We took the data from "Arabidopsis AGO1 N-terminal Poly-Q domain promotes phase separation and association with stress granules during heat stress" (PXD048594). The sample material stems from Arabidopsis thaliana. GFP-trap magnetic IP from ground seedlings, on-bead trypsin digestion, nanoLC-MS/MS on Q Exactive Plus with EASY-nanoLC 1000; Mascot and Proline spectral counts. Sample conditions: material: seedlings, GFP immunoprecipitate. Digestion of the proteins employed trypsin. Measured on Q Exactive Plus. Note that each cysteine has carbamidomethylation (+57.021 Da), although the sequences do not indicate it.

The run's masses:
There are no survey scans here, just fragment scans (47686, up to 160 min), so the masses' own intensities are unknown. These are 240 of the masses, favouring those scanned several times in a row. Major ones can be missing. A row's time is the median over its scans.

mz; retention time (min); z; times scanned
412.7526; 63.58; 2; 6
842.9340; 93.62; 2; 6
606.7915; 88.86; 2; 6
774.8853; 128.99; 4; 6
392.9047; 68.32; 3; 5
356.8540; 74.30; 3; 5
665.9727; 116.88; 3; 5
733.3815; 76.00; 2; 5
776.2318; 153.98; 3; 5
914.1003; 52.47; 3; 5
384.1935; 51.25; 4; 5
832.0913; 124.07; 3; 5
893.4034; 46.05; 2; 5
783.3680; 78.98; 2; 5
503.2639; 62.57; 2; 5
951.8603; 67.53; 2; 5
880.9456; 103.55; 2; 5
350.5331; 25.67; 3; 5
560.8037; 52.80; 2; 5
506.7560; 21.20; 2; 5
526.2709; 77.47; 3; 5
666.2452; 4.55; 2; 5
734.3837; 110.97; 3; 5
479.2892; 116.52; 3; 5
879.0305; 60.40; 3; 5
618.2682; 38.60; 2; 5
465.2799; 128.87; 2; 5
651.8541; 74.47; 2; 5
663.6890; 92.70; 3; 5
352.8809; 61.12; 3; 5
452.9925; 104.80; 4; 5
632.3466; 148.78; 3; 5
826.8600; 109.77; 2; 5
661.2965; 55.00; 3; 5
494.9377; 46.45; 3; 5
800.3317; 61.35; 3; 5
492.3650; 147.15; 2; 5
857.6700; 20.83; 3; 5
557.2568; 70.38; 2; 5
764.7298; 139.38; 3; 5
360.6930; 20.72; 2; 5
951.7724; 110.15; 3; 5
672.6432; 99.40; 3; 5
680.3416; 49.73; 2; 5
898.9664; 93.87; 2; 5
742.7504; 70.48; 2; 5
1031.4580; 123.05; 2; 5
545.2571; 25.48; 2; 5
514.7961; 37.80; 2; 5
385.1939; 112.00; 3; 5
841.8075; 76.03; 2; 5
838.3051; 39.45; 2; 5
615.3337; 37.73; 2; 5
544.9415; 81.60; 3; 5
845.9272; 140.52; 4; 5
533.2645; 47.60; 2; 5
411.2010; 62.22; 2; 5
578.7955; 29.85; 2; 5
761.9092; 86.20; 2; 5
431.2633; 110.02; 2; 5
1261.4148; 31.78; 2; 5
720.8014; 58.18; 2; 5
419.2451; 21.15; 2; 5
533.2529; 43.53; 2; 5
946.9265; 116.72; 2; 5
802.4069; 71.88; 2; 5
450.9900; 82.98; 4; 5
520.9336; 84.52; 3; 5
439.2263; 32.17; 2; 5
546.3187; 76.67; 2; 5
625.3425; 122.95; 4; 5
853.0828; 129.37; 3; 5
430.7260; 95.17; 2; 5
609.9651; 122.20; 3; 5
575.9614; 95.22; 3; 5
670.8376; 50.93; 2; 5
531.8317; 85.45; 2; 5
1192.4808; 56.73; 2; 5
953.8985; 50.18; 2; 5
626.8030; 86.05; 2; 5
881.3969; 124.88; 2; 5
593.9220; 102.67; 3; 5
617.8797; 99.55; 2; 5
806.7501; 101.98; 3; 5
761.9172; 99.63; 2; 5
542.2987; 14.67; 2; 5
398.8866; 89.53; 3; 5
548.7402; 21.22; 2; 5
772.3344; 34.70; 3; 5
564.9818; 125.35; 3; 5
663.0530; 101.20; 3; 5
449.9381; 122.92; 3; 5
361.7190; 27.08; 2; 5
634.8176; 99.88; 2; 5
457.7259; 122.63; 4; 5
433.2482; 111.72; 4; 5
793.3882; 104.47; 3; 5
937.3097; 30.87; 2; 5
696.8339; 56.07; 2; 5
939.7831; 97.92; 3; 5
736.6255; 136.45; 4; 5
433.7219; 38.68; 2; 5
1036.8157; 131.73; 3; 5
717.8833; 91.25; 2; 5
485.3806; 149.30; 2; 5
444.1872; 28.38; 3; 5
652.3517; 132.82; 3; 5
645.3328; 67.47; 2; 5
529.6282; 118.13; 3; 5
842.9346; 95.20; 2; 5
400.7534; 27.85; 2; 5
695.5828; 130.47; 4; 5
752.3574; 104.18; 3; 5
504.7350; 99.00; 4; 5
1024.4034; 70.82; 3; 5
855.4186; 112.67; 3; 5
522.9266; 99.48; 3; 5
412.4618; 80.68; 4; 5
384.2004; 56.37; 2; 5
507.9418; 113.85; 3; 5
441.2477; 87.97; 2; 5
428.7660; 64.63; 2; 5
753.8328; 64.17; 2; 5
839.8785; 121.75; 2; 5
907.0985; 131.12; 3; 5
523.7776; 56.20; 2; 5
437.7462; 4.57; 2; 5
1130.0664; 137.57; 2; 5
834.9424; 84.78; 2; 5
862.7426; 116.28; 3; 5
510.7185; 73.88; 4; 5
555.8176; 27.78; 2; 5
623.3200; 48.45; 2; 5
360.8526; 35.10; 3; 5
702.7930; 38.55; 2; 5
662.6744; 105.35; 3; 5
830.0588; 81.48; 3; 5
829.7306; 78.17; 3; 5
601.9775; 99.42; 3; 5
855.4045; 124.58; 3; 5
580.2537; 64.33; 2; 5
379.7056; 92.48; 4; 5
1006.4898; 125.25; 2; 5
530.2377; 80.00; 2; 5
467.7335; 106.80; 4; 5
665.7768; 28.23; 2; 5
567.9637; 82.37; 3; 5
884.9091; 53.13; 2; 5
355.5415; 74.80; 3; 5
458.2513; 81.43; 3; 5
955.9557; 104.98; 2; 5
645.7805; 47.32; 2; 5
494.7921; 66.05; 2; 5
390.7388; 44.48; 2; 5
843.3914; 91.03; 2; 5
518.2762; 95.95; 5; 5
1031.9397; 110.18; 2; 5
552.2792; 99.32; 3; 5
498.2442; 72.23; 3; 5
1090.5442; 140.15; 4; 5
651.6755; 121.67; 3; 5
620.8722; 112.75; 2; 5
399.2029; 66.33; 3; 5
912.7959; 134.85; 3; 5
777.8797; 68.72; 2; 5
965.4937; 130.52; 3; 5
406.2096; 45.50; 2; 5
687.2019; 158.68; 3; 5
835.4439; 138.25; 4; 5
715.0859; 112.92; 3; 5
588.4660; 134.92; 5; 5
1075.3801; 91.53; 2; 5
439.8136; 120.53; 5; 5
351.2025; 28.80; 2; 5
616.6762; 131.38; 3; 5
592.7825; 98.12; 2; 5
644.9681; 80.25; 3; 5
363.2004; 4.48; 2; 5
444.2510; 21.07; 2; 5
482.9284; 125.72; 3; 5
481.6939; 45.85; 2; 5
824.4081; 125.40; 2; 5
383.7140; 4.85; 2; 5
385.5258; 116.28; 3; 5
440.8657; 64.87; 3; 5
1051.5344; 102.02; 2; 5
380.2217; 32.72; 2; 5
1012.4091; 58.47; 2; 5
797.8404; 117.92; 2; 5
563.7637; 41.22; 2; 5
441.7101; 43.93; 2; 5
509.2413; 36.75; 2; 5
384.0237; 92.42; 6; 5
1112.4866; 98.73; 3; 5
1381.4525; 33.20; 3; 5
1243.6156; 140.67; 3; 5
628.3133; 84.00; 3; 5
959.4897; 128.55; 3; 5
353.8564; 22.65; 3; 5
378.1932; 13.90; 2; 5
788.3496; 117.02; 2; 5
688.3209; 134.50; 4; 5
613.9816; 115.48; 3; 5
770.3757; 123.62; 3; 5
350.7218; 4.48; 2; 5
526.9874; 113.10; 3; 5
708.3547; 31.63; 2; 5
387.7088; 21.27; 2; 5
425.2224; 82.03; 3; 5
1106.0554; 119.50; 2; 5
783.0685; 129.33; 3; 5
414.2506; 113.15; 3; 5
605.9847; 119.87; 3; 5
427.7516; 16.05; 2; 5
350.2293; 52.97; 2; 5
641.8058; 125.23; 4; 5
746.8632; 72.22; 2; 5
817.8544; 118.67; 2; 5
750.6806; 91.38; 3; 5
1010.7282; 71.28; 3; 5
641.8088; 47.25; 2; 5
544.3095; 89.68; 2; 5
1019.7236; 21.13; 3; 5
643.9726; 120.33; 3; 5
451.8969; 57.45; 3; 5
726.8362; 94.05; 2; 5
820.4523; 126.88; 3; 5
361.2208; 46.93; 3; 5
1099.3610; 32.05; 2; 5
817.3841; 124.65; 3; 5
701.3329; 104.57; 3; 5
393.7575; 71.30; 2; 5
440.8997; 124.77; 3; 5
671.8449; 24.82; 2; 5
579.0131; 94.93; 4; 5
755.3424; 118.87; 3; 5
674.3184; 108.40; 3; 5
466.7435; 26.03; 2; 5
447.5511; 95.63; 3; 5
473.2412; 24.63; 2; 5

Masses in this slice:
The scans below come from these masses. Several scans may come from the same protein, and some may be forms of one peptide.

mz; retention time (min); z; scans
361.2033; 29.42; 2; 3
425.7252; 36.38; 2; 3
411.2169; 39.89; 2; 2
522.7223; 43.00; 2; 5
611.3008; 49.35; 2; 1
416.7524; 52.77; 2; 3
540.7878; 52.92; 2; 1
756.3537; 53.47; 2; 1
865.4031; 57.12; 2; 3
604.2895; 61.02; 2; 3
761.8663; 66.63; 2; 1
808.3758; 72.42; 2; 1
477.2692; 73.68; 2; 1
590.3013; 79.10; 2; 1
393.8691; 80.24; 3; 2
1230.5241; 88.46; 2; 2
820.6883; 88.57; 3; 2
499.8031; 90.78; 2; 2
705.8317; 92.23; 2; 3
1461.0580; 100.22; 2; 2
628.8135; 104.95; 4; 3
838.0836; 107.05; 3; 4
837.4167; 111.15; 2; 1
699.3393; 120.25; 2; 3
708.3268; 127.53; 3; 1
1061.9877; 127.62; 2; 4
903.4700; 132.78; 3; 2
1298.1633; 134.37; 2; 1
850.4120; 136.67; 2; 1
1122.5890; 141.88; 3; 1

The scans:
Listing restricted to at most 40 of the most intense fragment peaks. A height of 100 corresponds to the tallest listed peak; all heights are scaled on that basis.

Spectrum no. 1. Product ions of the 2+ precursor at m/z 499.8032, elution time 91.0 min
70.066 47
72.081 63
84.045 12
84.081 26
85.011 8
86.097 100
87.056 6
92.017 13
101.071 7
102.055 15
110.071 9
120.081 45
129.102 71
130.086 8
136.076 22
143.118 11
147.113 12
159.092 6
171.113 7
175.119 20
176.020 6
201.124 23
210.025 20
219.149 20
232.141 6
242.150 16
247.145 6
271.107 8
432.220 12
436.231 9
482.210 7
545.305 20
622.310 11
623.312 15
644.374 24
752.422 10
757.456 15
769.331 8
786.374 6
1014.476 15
Match: AGIIVLAEGR (prob. 0.99)
Identified fragments: 72.081: Imm-V, 84.045: Imm-E-H2O, 86.097: Imm-L/I, 101.071: a2, 102.055: Imm-E, 175.119: y1, 232.141: y2, 242.150: b3, 432.220: y4, 545.305: y5, 644.374: y6, 757.456: y7

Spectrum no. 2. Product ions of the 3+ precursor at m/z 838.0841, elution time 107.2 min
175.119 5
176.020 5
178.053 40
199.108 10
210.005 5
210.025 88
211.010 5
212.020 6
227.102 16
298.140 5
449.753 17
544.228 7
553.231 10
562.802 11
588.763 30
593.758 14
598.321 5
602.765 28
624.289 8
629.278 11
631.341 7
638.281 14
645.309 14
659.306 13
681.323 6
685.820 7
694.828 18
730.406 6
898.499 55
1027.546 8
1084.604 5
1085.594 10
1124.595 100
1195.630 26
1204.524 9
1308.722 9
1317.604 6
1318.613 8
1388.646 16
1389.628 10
Match: [Acetyl]-AEEHKHDESVIAPEPAVEVVER (prob. 0.90)
Identified fragments: 175.119: y1, 199.108: internal PE-CO, 227.102: internal PE, 298.140: internal APE, 449.753: y8++, 544.228: b9-H2O++, 553.231: b9++, 562.802: y10++, 593.758: b10-H2O++, 598.321: y11++, 602.765: b10++, 631.341: y5, 659.306: b11++, 685.820: b12-H2O++, 694.828: b12++, 730.406: y6, 898.499: y8, 1027.546: y9, 1124.595: y10, 1195.630: y11, 1204.524: b10, 1308.722: y12, 1317.604: b11, 1318.613: b11 iso1, 1388.646: b12

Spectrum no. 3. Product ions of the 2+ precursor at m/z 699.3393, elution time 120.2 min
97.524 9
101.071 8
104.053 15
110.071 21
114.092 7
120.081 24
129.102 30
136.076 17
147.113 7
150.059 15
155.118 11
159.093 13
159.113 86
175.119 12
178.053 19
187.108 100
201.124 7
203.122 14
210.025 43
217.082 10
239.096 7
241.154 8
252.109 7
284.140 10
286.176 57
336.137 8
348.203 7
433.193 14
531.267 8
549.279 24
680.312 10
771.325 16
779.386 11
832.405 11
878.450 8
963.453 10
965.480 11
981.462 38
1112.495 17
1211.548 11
Match: SVVMPLHNSPWM (prob. 0.99)
Identified fragments: 104.053: Imm-M, 110.071: Imm-H, 150.059: y1, 159.093: Imm-W, 159.113: a2, 187.108: b2, 252.109: internal HN, 284.140: internal PW, 286.176: b3, 336.137: y2, 348.203: internal PLH, 433.193: y3, 549.279: internal PLHNS, 771.325: y6, 878.450: b8, 963.453: y8-H2O, 965.480: b9, 981.462: y8, 1112.495: y9

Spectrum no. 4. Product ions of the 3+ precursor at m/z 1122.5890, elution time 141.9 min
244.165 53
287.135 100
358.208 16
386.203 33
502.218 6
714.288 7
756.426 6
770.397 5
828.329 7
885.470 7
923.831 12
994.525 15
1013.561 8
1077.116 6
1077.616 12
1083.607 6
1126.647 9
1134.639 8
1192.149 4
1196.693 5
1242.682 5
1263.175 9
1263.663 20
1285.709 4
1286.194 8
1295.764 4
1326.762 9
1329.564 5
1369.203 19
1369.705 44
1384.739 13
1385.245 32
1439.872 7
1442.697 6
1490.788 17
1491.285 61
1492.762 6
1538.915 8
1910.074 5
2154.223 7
Match: TGQVPDPTSTDNPEFQIVLSIIKEGLQVDPK (prob. 0.90)
Identified fragments: 244.165: y2, 287.135: b3, 358.208: a4, 386.203: b4, 502.218: internal PTSTD, 756.426: y7, 885.470: y8, 1013.561: y9, 1077.116: y19++, 1077.616: y19++ iso1, 1126.647: y10, 1326.762: y12, 1384.739: y25++, 1385.245: y25++ iso1, 1490.788: y27++, 1538.915: y14

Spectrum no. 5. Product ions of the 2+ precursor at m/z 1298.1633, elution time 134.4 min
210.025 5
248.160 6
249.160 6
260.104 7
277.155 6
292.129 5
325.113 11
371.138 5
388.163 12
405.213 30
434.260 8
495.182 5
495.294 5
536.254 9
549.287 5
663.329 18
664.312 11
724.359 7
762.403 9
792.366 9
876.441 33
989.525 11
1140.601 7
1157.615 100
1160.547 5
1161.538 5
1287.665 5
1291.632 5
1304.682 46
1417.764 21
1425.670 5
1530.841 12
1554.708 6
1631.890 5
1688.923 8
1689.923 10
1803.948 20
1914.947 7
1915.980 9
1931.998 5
Match: LYQMQQN[Deamidated]GTLLFPAINVNDSVTK (prob. 0.98)
Identified fragments: 248.160: y2, 249.160: a2, 260.104: internal QM, 277.155: b2, 292.129: internal YQ, 388.163: internal QMQ, 405.213: b3, 434.260: y4, 495.294: internal PAINV, 536.254: b4, 549.287: y5, 663.329: y6, 664.312: b5, 762.403: y7, 792.366: b6, 876.441: y8, 989.525: y9, 1157.615: y11, 1160.547: b10-H2O, 1287.665: y12-NH3, 1291.632: b11, 1304.682: y12, 1417.764: y13, 1530.841: y14, 1631.890: y15, 1688.923: y16, 1689.923: y16 iso1, 1803.948: y17, 1931.998: y18

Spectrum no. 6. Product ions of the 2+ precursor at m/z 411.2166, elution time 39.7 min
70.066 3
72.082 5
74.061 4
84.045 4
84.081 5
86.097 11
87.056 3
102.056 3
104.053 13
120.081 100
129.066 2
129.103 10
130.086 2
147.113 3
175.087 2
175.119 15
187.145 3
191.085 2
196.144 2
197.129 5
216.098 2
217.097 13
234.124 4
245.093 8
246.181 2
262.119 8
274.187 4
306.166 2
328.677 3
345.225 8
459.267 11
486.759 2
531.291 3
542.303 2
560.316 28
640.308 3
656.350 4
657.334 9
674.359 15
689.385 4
Match: SAGGFGGLR (prob. 0.40); or MSNIEVK as its M+1 isotope (prob. 0.20)
The fragments do not clearly separate these candidates.
Identified fragments (top candidate): 86.097: Imm-L/I, 120.081: Imm-F, 129.066: internal AG, 175.119: y1, 216.098: b3, 262.119: internal GGF, 345.225: y3

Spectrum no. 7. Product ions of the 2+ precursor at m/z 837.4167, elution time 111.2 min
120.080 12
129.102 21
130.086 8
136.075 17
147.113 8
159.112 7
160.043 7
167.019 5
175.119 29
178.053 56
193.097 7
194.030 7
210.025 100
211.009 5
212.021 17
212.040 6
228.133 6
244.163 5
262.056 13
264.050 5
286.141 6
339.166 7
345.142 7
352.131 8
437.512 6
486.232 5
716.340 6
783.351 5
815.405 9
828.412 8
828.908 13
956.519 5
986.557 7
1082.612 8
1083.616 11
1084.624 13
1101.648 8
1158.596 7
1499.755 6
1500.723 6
Match: unassigned

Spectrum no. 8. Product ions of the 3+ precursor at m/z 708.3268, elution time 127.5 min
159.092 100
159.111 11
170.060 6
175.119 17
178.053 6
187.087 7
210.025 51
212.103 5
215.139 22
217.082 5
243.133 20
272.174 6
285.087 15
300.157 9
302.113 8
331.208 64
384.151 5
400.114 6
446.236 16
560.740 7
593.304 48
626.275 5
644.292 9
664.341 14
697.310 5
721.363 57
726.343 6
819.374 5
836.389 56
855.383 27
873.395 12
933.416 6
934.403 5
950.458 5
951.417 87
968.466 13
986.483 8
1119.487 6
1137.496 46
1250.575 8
Match: LEGAGSEAGTLWDDGAFDGVR (prob. 0.99)
Identified fragments: 159.092: Imm-W, 175.119: y1, 215.139: a2, 217.082: internal SE, 243.133: b2, 300.157: b3, 302.113: internal WD, 331.208: y3, 446.236: y4, 560.740: y10-NH3++, 593.304: y5, 626.275: b7-H2O, 644.292: b7, 664.341: y6, 697.310: b8-H2O, 721.363: y7, 836.389: y8, 855.383: b10-H2O, 873.395: b10, 951.417: y9, 968.466: b11-H2O, 986.483: b11, 1119.487: y10-H2O, 1137.496: y10, 1250.575: y11

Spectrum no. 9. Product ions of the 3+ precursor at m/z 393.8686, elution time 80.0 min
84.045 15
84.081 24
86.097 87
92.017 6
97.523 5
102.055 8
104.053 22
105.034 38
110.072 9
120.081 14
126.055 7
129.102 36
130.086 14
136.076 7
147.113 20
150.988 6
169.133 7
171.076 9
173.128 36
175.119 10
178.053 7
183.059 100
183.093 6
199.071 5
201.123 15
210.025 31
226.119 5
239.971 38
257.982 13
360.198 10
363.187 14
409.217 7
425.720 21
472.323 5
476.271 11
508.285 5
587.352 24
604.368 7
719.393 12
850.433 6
Match: ESLMDKISEK (prob. 0.99)
Identified fragments: 84.045: Imm-E-H2O, 84.081: Imm-K-NH3, 86.097: Imm-L/I, 102.055: a1, 104.053: Imm-M, 129.102: y1-H2O, 130.086: y1-NH3, 147.113: y1, 199.071: b2-H2O, 360.198: y6++, 363.187: y3, 425.720: y7++, 476.271: y4, 604.368: y5, 719.393: y6, 850.433: y7

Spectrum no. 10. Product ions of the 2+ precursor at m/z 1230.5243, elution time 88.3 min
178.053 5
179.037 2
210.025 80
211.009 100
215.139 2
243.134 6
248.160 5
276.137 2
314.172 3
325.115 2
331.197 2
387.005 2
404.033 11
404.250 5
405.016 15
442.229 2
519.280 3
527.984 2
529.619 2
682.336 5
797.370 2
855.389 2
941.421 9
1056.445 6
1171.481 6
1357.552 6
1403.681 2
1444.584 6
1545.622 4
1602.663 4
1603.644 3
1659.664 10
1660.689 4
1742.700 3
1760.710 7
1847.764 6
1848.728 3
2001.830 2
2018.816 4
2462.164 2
Match: LEAQGNSTGGTSWDDGSDYDGVTK (prob. 0.99)
Identified fragments: 215.139: a2, 243.134: b2, 248.160: y2, 314.172: b3, 404.250: y4, 442.229: b4, 519.280: y5, 682.336: y6, 797.370: y7, 941.421: y9, 1056.445: y10, 1171.481: y11, 1357.552: y12, 1444.584: y13, 1545.622: y14, 1602.663: y15, 1659.664: y16, 1742.700: y17-H2O, 1760.710: y17, 1847.764: y18, 2001.830: y20-NH3, 2018.816: y20

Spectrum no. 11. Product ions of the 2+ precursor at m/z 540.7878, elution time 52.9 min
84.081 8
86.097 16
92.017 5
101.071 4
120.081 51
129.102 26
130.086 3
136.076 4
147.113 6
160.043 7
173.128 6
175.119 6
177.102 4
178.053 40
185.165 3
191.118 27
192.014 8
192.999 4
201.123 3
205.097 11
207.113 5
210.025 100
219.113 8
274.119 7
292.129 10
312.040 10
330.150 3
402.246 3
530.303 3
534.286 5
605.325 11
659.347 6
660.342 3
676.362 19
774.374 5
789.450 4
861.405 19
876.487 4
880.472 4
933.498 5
Match: FGSLAATNTAK (prob. 0.99)
Identified fragments: 84.081: Imm-K-NH3, 86.097: Imm-L/I, 120.081: Imm-F, 129.102: y1-H2O, 130.086: y1-NH3, 147.113: y1, 177.102: a2, 201.123: y2-NH3, 205.097: b2, 274.119: b3-H2O, 292.129: b3, 534.286: y5, 605.325: y6, 676.362: y7, 789.450: y8, 876.487: y9, 933.498: y10
Likely interfering peptide: AFSDEQINR (2+), giving 175.119: y1, 219.113: b2, 402.246: y3, 530.303: y4, 659.347: y5, 774.374: y6, 861.405: y7

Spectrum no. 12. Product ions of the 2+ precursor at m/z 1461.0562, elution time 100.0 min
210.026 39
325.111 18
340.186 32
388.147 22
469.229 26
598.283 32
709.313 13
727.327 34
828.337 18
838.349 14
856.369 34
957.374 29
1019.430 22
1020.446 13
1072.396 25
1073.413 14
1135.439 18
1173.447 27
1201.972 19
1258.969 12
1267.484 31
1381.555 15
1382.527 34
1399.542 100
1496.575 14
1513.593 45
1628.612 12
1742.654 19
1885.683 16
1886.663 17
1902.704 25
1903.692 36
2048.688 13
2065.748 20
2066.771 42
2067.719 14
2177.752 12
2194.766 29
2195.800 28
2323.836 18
Match: AGGSDPLEEYCNDNPETDECRTYDN (prob. 0.99)
Identified fragments: 340.186: internal PLE, 388.147: b5, 469.229: internal PLEE, 598.283: b7, 709.313: b8-H2O, 727.327: b8, 828.337: y6, 856.369: b9, 957.374: y7, 1019.430: b10, 1072.396: y8, 1173.447: y9, 1258.969: y20-NH3++, 1267.484: y20++, 1382.527: y11-NH3, 1399.542: y11, 1513.593: y12, 1628.612: y13, 1742.654: y14, 2065.748: y16, 2177.752: y17-NH3, 2323.836: y18

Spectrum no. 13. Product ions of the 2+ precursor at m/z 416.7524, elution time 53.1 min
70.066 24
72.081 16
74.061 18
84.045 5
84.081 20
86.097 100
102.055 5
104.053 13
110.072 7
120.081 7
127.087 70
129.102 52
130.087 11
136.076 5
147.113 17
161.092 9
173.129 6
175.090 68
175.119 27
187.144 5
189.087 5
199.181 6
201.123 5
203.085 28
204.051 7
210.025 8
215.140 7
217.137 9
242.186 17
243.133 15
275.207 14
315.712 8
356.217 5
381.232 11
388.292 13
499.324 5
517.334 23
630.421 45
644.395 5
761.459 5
Match: AMIELKK (prob. 0.99)
Identified fragments: 84.045: Imm-E-H2O, 84.081: Imm-K-NH3, 86.097: Imm-L/I, 102.055: Imm-E, 104.053: Imm-M, 129.102: y1-H2O, 130.087: y1-NH3, 147.113: y1, 175.090: a2, 203.085: b2, 215.140: internal IE-CO, 242.186: internal LK, 243.133: internal IE, 275.207: y2, 315.712: y5++, 356.217: internal IEL, 381.232: y6++, 388.292: y3, 499.324: y4-H2O, 517.334: y4, 630.421: y5, 761.459: y6

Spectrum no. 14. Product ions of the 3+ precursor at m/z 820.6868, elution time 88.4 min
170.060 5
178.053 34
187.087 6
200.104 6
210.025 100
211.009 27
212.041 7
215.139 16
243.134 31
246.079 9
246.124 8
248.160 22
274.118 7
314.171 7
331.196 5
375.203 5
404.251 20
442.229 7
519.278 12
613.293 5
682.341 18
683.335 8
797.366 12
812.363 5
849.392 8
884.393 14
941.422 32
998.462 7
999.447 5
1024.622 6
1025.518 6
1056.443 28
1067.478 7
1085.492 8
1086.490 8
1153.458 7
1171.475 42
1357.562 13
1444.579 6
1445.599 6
Same neutral mass as scan 10, in a different charge state and at about the same time. Shared peaks include that scan's y5, y6, y7, y9, y10, y11, y12 and y13.
Match: LEAQGNSTGGTSWDDGSDYDGVTK (prob. 0.99)
Identified fragments: 200.104: internal AQ, 215.139: a2, 243.134: b2, 246.124: internal SW-CO, 248.160: y2, 274.118: internal SW, 314.171: b3, 404.251: y4, 442.229: b4, 519.278: y5, 613.293: b6, 682.341: y6, 797.366: y7, 884.393: y8, 941.422: y9, 998.462: b11-H2O, 999.447: b11-NH3, 1056.443: y10, 1085.492: b12-H2O, 1086.490: b12-H2O iso1, 1153.458: y11-H2O, 1171.475: y11, 1357.562: y12, 1444.579: y13

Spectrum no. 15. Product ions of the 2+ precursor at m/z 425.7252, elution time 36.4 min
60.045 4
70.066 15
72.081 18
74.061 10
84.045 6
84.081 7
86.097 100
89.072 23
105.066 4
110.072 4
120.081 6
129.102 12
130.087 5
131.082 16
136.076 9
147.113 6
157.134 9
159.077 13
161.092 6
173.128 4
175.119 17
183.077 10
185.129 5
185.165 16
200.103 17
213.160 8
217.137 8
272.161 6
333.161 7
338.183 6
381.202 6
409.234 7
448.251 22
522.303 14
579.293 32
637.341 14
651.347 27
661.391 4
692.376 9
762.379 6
Match: SAIMTTAR (prob. 0.80); or AQEAIYR (prob. 0.10)
The fragments do not clearly separate these candidates.
Identified fragments (top candidate): 60.045: a1, 74.061: Imm-T, 86.097: Imm-L/I, 131.082: a2, 157.134: internal AI-CO, 159.077: b2, 175.119: y1, 185.129: internal AI, 272.161: b3, 338.183: y6-NH3++, 448.251: y4, 579.293: y5, 692.376: y6

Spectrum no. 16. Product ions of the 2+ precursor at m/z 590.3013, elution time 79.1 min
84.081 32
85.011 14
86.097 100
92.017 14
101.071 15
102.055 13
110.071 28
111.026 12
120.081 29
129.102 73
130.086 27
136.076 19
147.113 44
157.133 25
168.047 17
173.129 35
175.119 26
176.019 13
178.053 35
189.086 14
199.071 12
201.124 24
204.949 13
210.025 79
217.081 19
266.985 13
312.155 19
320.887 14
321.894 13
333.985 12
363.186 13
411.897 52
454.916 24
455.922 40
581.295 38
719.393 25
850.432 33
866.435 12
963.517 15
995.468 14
Same neutral mass as scan 9, in a different charge state. The peaks in common include that scan's y1, y3, y6 and y7.
Match: ESLMDKISEK (prob. 0.99)
Identified fragments: 84.081: Imm-K-NH3, 86.097: Imm-L/I, 102.055: a1, 129.102: y1-H2O, 130.086: y1-NH3, 147.113: y1, 189.086: a2, 199.071: b2-H2O, 217.081: b2, 312.155: b3-H2O, 363.186: y3, 581.295: prec-H2O++, 719.393: y6, 850.432: y7, 963.517: y8

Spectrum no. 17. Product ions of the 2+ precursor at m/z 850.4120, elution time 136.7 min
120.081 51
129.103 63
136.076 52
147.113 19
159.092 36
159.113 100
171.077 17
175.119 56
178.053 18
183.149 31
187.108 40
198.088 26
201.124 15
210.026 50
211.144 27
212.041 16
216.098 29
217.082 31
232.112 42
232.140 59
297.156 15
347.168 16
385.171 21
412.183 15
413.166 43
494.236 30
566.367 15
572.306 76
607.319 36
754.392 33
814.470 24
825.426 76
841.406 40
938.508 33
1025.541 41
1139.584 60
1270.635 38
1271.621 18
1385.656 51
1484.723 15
Match: QSVDMNSIAFLFDGR (prob. 0.99)
Identified fragments: 120.081: Imm-F, 159.113: internal SV-CO, 175.119: y1, 187.108: internal SV, 198.088: b2-H2O, 201.124: internal SI, 216.098: b2, 232.140: y2, 297.156: b3-H2O, 347.168: y3, 412.183: b4-H2O, 413.166: b4-NH3, 494.236: y4, 607.319: y5, 754.392: y6, 825.426: y7, 841.406: prec-H2O++, 938.508: y8, 1025.541: y9, 1139.584: y10, 1270.635: y11, 1385.656: y12, 1484.723: y13

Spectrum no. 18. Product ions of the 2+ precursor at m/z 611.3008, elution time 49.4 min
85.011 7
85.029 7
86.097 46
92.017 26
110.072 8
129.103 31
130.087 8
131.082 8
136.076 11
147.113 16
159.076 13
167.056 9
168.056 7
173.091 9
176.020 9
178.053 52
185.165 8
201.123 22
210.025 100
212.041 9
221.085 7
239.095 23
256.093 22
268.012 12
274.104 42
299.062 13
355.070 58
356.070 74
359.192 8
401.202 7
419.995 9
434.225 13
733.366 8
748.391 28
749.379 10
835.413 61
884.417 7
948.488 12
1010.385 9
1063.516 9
Match: ASDLSGGSISAEK (prob. 0.99)
Identified fragments: 86.097: Imm-L/I, 129.103: y1-H2O, 130.087: y1-NH3, 131.082: a2, 147.113: y1, 159.076: b2, 256.093: b3-H2O, 274.104: b3, 359.192: internal SISA, 401.202: internal ISAE, 434.225: y4, 748.391: y8, 835.413: y9, 948.488: y10, 1063.516: y11

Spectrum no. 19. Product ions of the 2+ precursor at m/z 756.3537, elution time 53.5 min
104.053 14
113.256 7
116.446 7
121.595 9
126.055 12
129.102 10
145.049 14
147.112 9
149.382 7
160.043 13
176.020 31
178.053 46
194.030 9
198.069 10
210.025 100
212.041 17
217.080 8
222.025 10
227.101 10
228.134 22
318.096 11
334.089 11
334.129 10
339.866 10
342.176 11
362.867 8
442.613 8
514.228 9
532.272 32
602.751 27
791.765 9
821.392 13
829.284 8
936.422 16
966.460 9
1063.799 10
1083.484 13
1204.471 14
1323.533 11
Match: LNNSFDTSTPNSSK (prob. 0.99)
Identified fragments: 129.102: y1-H2O, 147.112: y1, 228.134: b2, 342.176: b3, 532.272: y5, 821.392: y8, 936.422: y9, 1083.484: y10

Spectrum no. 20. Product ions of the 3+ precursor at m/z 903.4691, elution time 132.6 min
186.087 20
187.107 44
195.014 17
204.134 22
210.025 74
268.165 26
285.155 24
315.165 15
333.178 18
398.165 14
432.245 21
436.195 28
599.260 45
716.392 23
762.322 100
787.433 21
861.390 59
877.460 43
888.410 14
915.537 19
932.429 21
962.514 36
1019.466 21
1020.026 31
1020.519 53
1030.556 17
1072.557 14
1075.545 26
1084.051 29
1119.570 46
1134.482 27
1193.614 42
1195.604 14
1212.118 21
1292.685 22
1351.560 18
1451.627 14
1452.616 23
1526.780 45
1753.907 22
Match: VSVGQAQDGIGAVSFVYDKAGQVVEGK (prob. 0.99)
Identified fragments: 186.087: internal GQ, 187.107: b2, 204.134: y2, 268.165: b3-H2O, 285.155: internal VGQ, 315.165: y3-H2O, 333.178: y3, 432.245: y4, 716.392: y7, 787.433: y8, 877.460: y17++, 915.537: y9, 962.514: y19++, 1020.026: y20++, 1020.519: y20++ iso1, 1030.556: y10, 1075.545: y21-NH3++, 1084.051: y21++, 1119.570: y22++, 1193.614: y11, 1212.118: y24++, 1292.685: y12, 1526.780: y14, 1753.907: y17

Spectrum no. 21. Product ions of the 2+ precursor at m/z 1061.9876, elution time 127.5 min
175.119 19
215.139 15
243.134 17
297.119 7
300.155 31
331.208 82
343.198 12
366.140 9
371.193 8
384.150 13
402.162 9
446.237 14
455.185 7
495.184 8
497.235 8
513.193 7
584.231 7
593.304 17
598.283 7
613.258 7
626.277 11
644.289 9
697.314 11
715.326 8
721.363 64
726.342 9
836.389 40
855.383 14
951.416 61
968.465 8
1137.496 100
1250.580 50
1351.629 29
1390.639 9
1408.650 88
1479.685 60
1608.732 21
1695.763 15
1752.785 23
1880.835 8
Same neutral mass as scan 8, at another charge and at about the same time. Recurring here: that scan's y3, y4, y5, y7, y8, y9, y10 and y11.
Match: LEGAGSEAGTLWDDGAFDGVR (prob. 0.99)
Identified fragments: 175.119: y1, 215.139: a2, 243.134: b2, 300.155: b3, 331.208: y3, 343.198: a4, 371.193: b4, 446.237: y4, 497.235: b6-H2O, 593.304: y5, 626.277: b7-H2O, 644.289: b7, 697.314: b8-H2O, 715.326: b8, 721.363: y7, 836.389: y8, 855.383: b10-H2O, 951.416: y9, 968.465: b11-H2O, 1137.496: y10, 1250.580: y11, 1351.629: y12, 1390.639: y13-H2O, 1408.650: y13, 1479.685: y14, 1608.732: y15, 1695.763: y16, 1752.785: y17, 1880.835: y19

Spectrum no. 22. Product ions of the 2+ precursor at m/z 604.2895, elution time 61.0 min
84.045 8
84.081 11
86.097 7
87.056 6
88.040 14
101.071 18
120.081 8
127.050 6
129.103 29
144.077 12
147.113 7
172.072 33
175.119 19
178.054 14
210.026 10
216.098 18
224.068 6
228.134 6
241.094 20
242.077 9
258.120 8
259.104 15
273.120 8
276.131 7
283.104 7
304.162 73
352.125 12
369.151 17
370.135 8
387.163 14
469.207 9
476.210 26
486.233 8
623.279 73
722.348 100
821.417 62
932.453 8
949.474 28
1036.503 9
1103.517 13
Match: NGSQVVFGDER (prob. 0.99)
Identified fragments: 84.045: Imm-E-H2O, 87.056: a1, 88.040: Imm-D, 101.071: Imm-Q, 120.081: Imm-F, 144.077: a2, 172.072: b2, 175.119: y1, 216.098: internal SQ, 228.134: internal QV, 241.094: b3-H2O, 242.077: b3-NH3, 259.104: b3, 273.120: internal GSQ, 304.162: y2, 369.151: b4-H2O, 370.135: b4-NH3, 387.163: b4, 469.207: b5-NH3, 476.210: y4, 486.233: b5, 623.279: y5, 722.348: y6, 821.417: y7, 932.453: y8-NH3, 949.474: y8, 1036.503: y9

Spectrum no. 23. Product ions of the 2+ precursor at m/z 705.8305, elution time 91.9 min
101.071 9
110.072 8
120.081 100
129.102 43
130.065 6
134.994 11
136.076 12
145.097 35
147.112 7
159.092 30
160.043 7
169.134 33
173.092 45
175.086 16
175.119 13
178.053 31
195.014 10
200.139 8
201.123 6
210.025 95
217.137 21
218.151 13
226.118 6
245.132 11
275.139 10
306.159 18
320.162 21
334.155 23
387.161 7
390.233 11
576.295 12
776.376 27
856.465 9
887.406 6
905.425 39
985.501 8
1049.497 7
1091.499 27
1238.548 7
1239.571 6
Match: TAFWEAEGETAKA (prob. 0.99)
Identified fragments: 120.081: Imm-F, 145.097: a2, 159.092: Imm-W, 173.092: b2, 200.139: y2-H2O, 201.123: y2-NH3, 218.151: y2, 306.159: internal FW-CO, 320.162: b3, 334.155: internal FW, 390.233: y4, 576.295: y6, 776.376: y8, 887.406: y9-H2O, 905.425: y9, 1091.499: y10, 1238.548: y11

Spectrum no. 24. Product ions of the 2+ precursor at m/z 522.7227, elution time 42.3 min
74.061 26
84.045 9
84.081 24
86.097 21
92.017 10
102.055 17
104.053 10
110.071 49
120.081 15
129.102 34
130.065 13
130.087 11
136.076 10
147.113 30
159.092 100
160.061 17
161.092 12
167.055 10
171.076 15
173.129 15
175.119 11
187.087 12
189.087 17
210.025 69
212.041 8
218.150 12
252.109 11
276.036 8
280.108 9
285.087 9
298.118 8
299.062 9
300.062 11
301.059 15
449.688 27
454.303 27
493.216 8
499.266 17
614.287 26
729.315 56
Match: [Acetyl]-SWDDGSHAK (prob. 0.99)
Identified fragments: 84.081: Imm-K-NH3, 102.055: a1, 110.071: Imm-H, 129.102: y1-H2O, 130.087: y1-NH3, 147.113: y1, 159.092: Imm-W, 218.150: y2, 298.118: b2-H2O, 449.688: y8-NH3++, 499.266: y5, 614.287: y6, 729.315: y7

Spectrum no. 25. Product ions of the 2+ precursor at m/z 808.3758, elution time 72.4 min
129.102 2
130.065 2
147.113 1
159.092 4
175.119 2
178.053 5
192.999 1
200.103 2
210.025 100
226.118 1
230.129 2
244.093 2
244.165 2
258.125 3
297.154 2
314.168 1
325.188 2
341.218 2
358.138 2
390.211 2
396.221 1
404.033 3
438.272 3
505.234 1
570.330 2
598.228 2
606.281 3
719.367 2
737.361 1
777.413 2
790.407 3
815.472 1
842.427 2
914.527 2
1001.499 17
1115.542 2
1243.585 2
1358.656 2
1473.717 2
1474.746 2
Match: WADQNPNALTDSQR (prob. 0.99)
Identified fragments: 159.092: Imm-W, 175.119: y1, 230.129: a2, 258.125: b2, 390.211: y3, 396.221: internal PNAL, 505.234: y4, 598.228: b5-NH3, 606.281: y5, 719.367: y6, 790.407: y7, 1001.499: y9, 1115.542: y10, 1243.585: y11, 1358.656: y12

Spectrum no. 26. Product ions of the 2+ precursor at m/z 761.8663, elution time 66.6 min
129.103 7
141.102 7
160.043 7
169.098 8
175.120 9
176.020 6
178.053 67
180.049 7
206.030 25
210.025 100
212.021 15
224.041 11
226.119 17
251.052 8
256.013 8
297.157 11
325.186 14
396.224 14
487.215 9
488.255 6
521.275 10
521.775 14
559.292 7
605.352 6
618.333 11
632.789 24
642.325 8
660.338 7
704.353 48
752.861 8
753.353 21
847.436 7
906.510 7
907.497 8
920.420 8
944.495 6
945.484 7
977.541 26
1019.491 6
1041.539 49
Match: N[Deamidated]GSQVVFGDERGTR (prob. 0.80)
Identified fragments: 175.120: y1, 487.215: b5, 559.292: y10-H2O++, 618.333: y5, 704.353: y13++, 752.861: prec-H2O++, 753.353: prec-NH3++, 920.420: y8-NH3, 1019.491: y9-NH3

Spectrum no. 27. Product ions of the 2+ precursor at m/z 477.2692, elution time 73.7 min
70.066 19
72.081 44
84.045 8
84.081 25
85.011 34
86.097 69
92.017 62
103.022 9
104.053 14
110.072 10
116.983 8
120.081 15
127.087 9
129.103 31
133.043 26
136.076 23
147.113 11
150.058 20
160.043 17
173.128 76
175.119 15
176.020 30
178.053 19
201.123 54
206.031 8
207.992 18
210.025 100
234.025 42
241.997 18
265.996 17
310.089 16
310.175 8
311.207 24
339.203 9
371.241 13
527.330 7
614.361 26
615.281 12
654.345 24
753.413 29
Match: SLVGSSLYK (prob. 0.99)
Identified fragments: 72.081: Imm-V, 84.081: Imm-K-NH3, 86.097: Imm-L/I, 129.103: y1-H2O, 136.076: Imm-Y, 147.113: y1, 173.128: a2, 201.123: b2, 310.175: y2, 339.203: b4-H2O, 654.345: y6, 753.413: y7

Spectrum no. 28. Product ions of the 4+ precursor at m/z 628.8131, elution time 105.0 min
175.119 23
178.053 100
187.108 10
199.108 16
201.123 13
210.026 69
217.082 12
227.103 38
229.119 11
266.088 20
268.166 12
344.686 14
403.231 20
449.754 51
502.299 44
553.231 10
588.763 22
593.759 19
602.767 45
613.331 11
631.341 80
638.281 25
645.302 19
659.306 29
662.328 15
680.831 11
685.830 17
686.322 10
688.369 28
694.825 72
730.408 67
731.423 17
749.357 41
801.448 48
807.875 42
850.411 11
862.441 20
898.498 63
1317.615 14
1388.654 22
Same neutral mass as scan 2, in a different charge state, but 2 min earlier. Shared peaks include that scan's b11++, b12, b12++, y1, y5, y6, y8 and y8++.
Match: [Acetyl]-AEEHKHDESVIAPEPAVEVVER (prob. 0.98)
Identified fragments: 175.119: y1, 187.108: internal SV, 199.108: internal PE-CO, 201.123: internal VE-CO, 217.082: internal ES, 227.103: internal PE, 229.119: internal VE, 268.166: internal PAV, 403.231: y3, 449.754: y8++, 502.299: y4, 553.231: b9++, 593.759: b10-H2O++, 602.767: b10++, 613.331: y5-H2O, 631.341: y5, 659.306: b11++, 694.825: b12++, 730.408: y6, 801.448: y7, 807.875: b14++, 898.498: y8, 1317.615: b11, 1388.654: b12

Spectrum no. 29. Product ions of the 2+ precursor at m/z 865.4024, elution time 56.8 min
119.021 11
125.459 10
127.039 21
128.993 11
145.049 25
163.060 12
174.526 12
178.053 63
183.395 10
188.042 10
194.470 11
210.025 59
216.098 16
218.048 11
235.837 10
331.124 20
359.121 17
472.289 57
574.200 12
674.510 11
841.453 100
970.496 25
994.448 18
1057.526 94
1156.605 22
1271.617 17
Match: SQDQDVSEPNSAPISR (prob. 0.99)
Identified fragments: 216.098: b2, 331.124: b3, 359.121: internal DQD, 472.289: y4, 574.200: b5, 841.453: y8, 970.496: y9, 1057.526: y10, 1156.605: y11, 1271.617: y12

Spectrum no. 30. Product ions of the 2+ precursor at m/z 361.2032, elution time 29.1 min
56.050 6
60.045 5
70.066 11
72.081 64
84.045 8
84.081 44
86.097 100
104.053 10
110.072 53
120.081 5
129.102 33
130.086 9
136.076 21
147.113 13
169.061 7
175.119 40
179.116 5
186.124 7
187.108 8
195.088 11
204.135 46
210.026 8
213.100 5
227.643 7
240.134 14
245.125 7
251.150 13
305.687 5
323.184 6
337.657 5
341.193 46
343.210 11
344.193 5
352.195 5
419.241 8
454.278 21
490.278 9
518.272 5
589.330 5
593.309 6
Match: [Gln->pyro-Glu]-QGVLHGK (prob. 0.99)
Identified fragments: 72.081: Imm-V, 84.045: a1, 84.081: Imm-K-NH3, 86.097: Imm-L/I, 110.072: Imm-H, 129.102: y1-H2O, 130.086: y1-NH3, 147.113: y1, 169.061: b2, 186.124: y2-H2O, 187.108: y2-NH3, 195.088: internal HG, 204.135: y2, 227.643: y4++, 240.134: a3, 251.150: internal LH, 305.687: y6++, 323.184: y3-H2O, 341.193: y3, 352.195: prec-H2O++, 454.278: y4, 490.278: a5, 518.272: b5

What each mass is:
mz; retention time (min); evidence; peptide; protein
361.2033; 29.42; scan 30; [Gln->pyro-Glu]-QGVLHGK; JAL34
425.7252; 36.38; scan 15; SAIMTTAR (uncertain); SBTI1.1, if the peptide is right
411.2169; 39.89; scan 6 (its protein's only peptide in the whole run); SAGGFGGLR (only a guess); SKS11, if the peptide is right (rests on one peptide)
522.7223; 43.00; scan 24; [Acetyl]-SWDDGSHAK; JAL34
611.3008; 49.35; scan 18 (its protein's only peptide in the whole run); ASDLSGGSISAEK; SMT3 (rests on one peptide)
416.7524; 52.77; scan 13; AMIELKK; RTNLB1
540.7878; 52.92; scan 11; FGSLAATNTAK; hypothetical protein (A0A7G2F0J1)
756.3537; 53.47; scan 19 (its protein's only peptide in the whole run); LNNSFDTSTPNSSK; IQD13 (rests on one peptide)
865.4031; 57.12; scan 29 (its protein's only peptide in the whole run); SQDQDVSEPNSAPISR; FIPS5 (rests on one peptide)
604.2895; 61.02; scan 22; NGSQVVFGDER; JAL34
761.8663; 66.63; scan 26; N[Deamidated]GSQVVFGDERGTR (uncertain); JAL34, if the peptide is right
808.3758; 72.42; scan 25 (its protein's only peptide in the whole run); WADQNPNALTDSQR; THO1 (rests on one peptide)
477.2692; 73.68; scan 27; SLVGSSLYK; SBTI1.1
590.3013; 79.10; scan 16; ESLMDKISEK; RTNLB1
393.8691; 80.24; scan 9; ESLMDKISEK; RTNLB1
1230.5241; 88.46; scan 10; LEAQGNSTGGTSWDDGSDYDGVTK; JAL34
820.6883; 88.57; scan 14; LEAQGNSTGGTSWDDGSDYDGVTK; JAL34
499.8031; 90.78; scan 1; AGIIVLAEGR; SAHH1
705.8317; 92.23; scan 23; TAFWEAEGETAKA; ATX1
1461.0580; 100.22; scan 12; AGGSDPLEEYCNDNPETDECRTYDN; CP12-1
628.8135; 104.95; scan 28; [Acetyl]-AEEHKHDESVIAPEPAVEVVER; RTNLB1
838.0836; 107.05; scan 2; [Acetyl]-AEEHKHDESVIAPEPAVEVVER; RTNLB1
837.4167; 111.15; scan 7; unlabelled; -
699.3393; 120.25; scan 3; SVVMPLHNSPWM; ALDH2C4
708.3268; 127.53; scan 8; LEGAGSEAGTLWDDGAFDGVR; JAL34
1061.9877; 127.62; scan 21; LEGAGSEAGTLWDDGAFDGVR; JAL34
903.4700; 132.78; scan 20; VSVGQAQDGIGAVSFVYDKAGQVVEGK; JAL34
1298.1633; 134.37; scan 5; LYQMQQN[Deamidated]GTLLFPAINVNDSVTK; SAHH1
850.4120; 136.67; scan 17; QSVDMNSIAFLFDGR; SUMO1
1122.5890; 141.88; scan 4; TGQVPDPTSTDNPEFQIVLSIIKEGLQVDPK; SAHH1

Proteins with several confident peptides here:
- Scans 1, 4 and 5: 3 peptides of Adenosylhomocysteinase 1 (SAHH1, O23255). These scans cover residues 160-190, 213-235 and 385-394 of its 485 residues.
- Scans 2, 9, 13, 16 and 28: 3 peptides of Reticulon-like protein B1 (RTNLB1, Q9SUR3). These scans cover residues 2-33 and 245-251 of its 275 residues.
- Scans 8, 10, 14, 20, 21, 22, 24 and 30: 6 peptides of Jacalin-related lectin 34 (JAL34, O04310). These scans cover residues 2-10, 255-278, 303-309, 449-459, 563-583 and 585-611 of its 705 residues. Scan 26 may belong here too.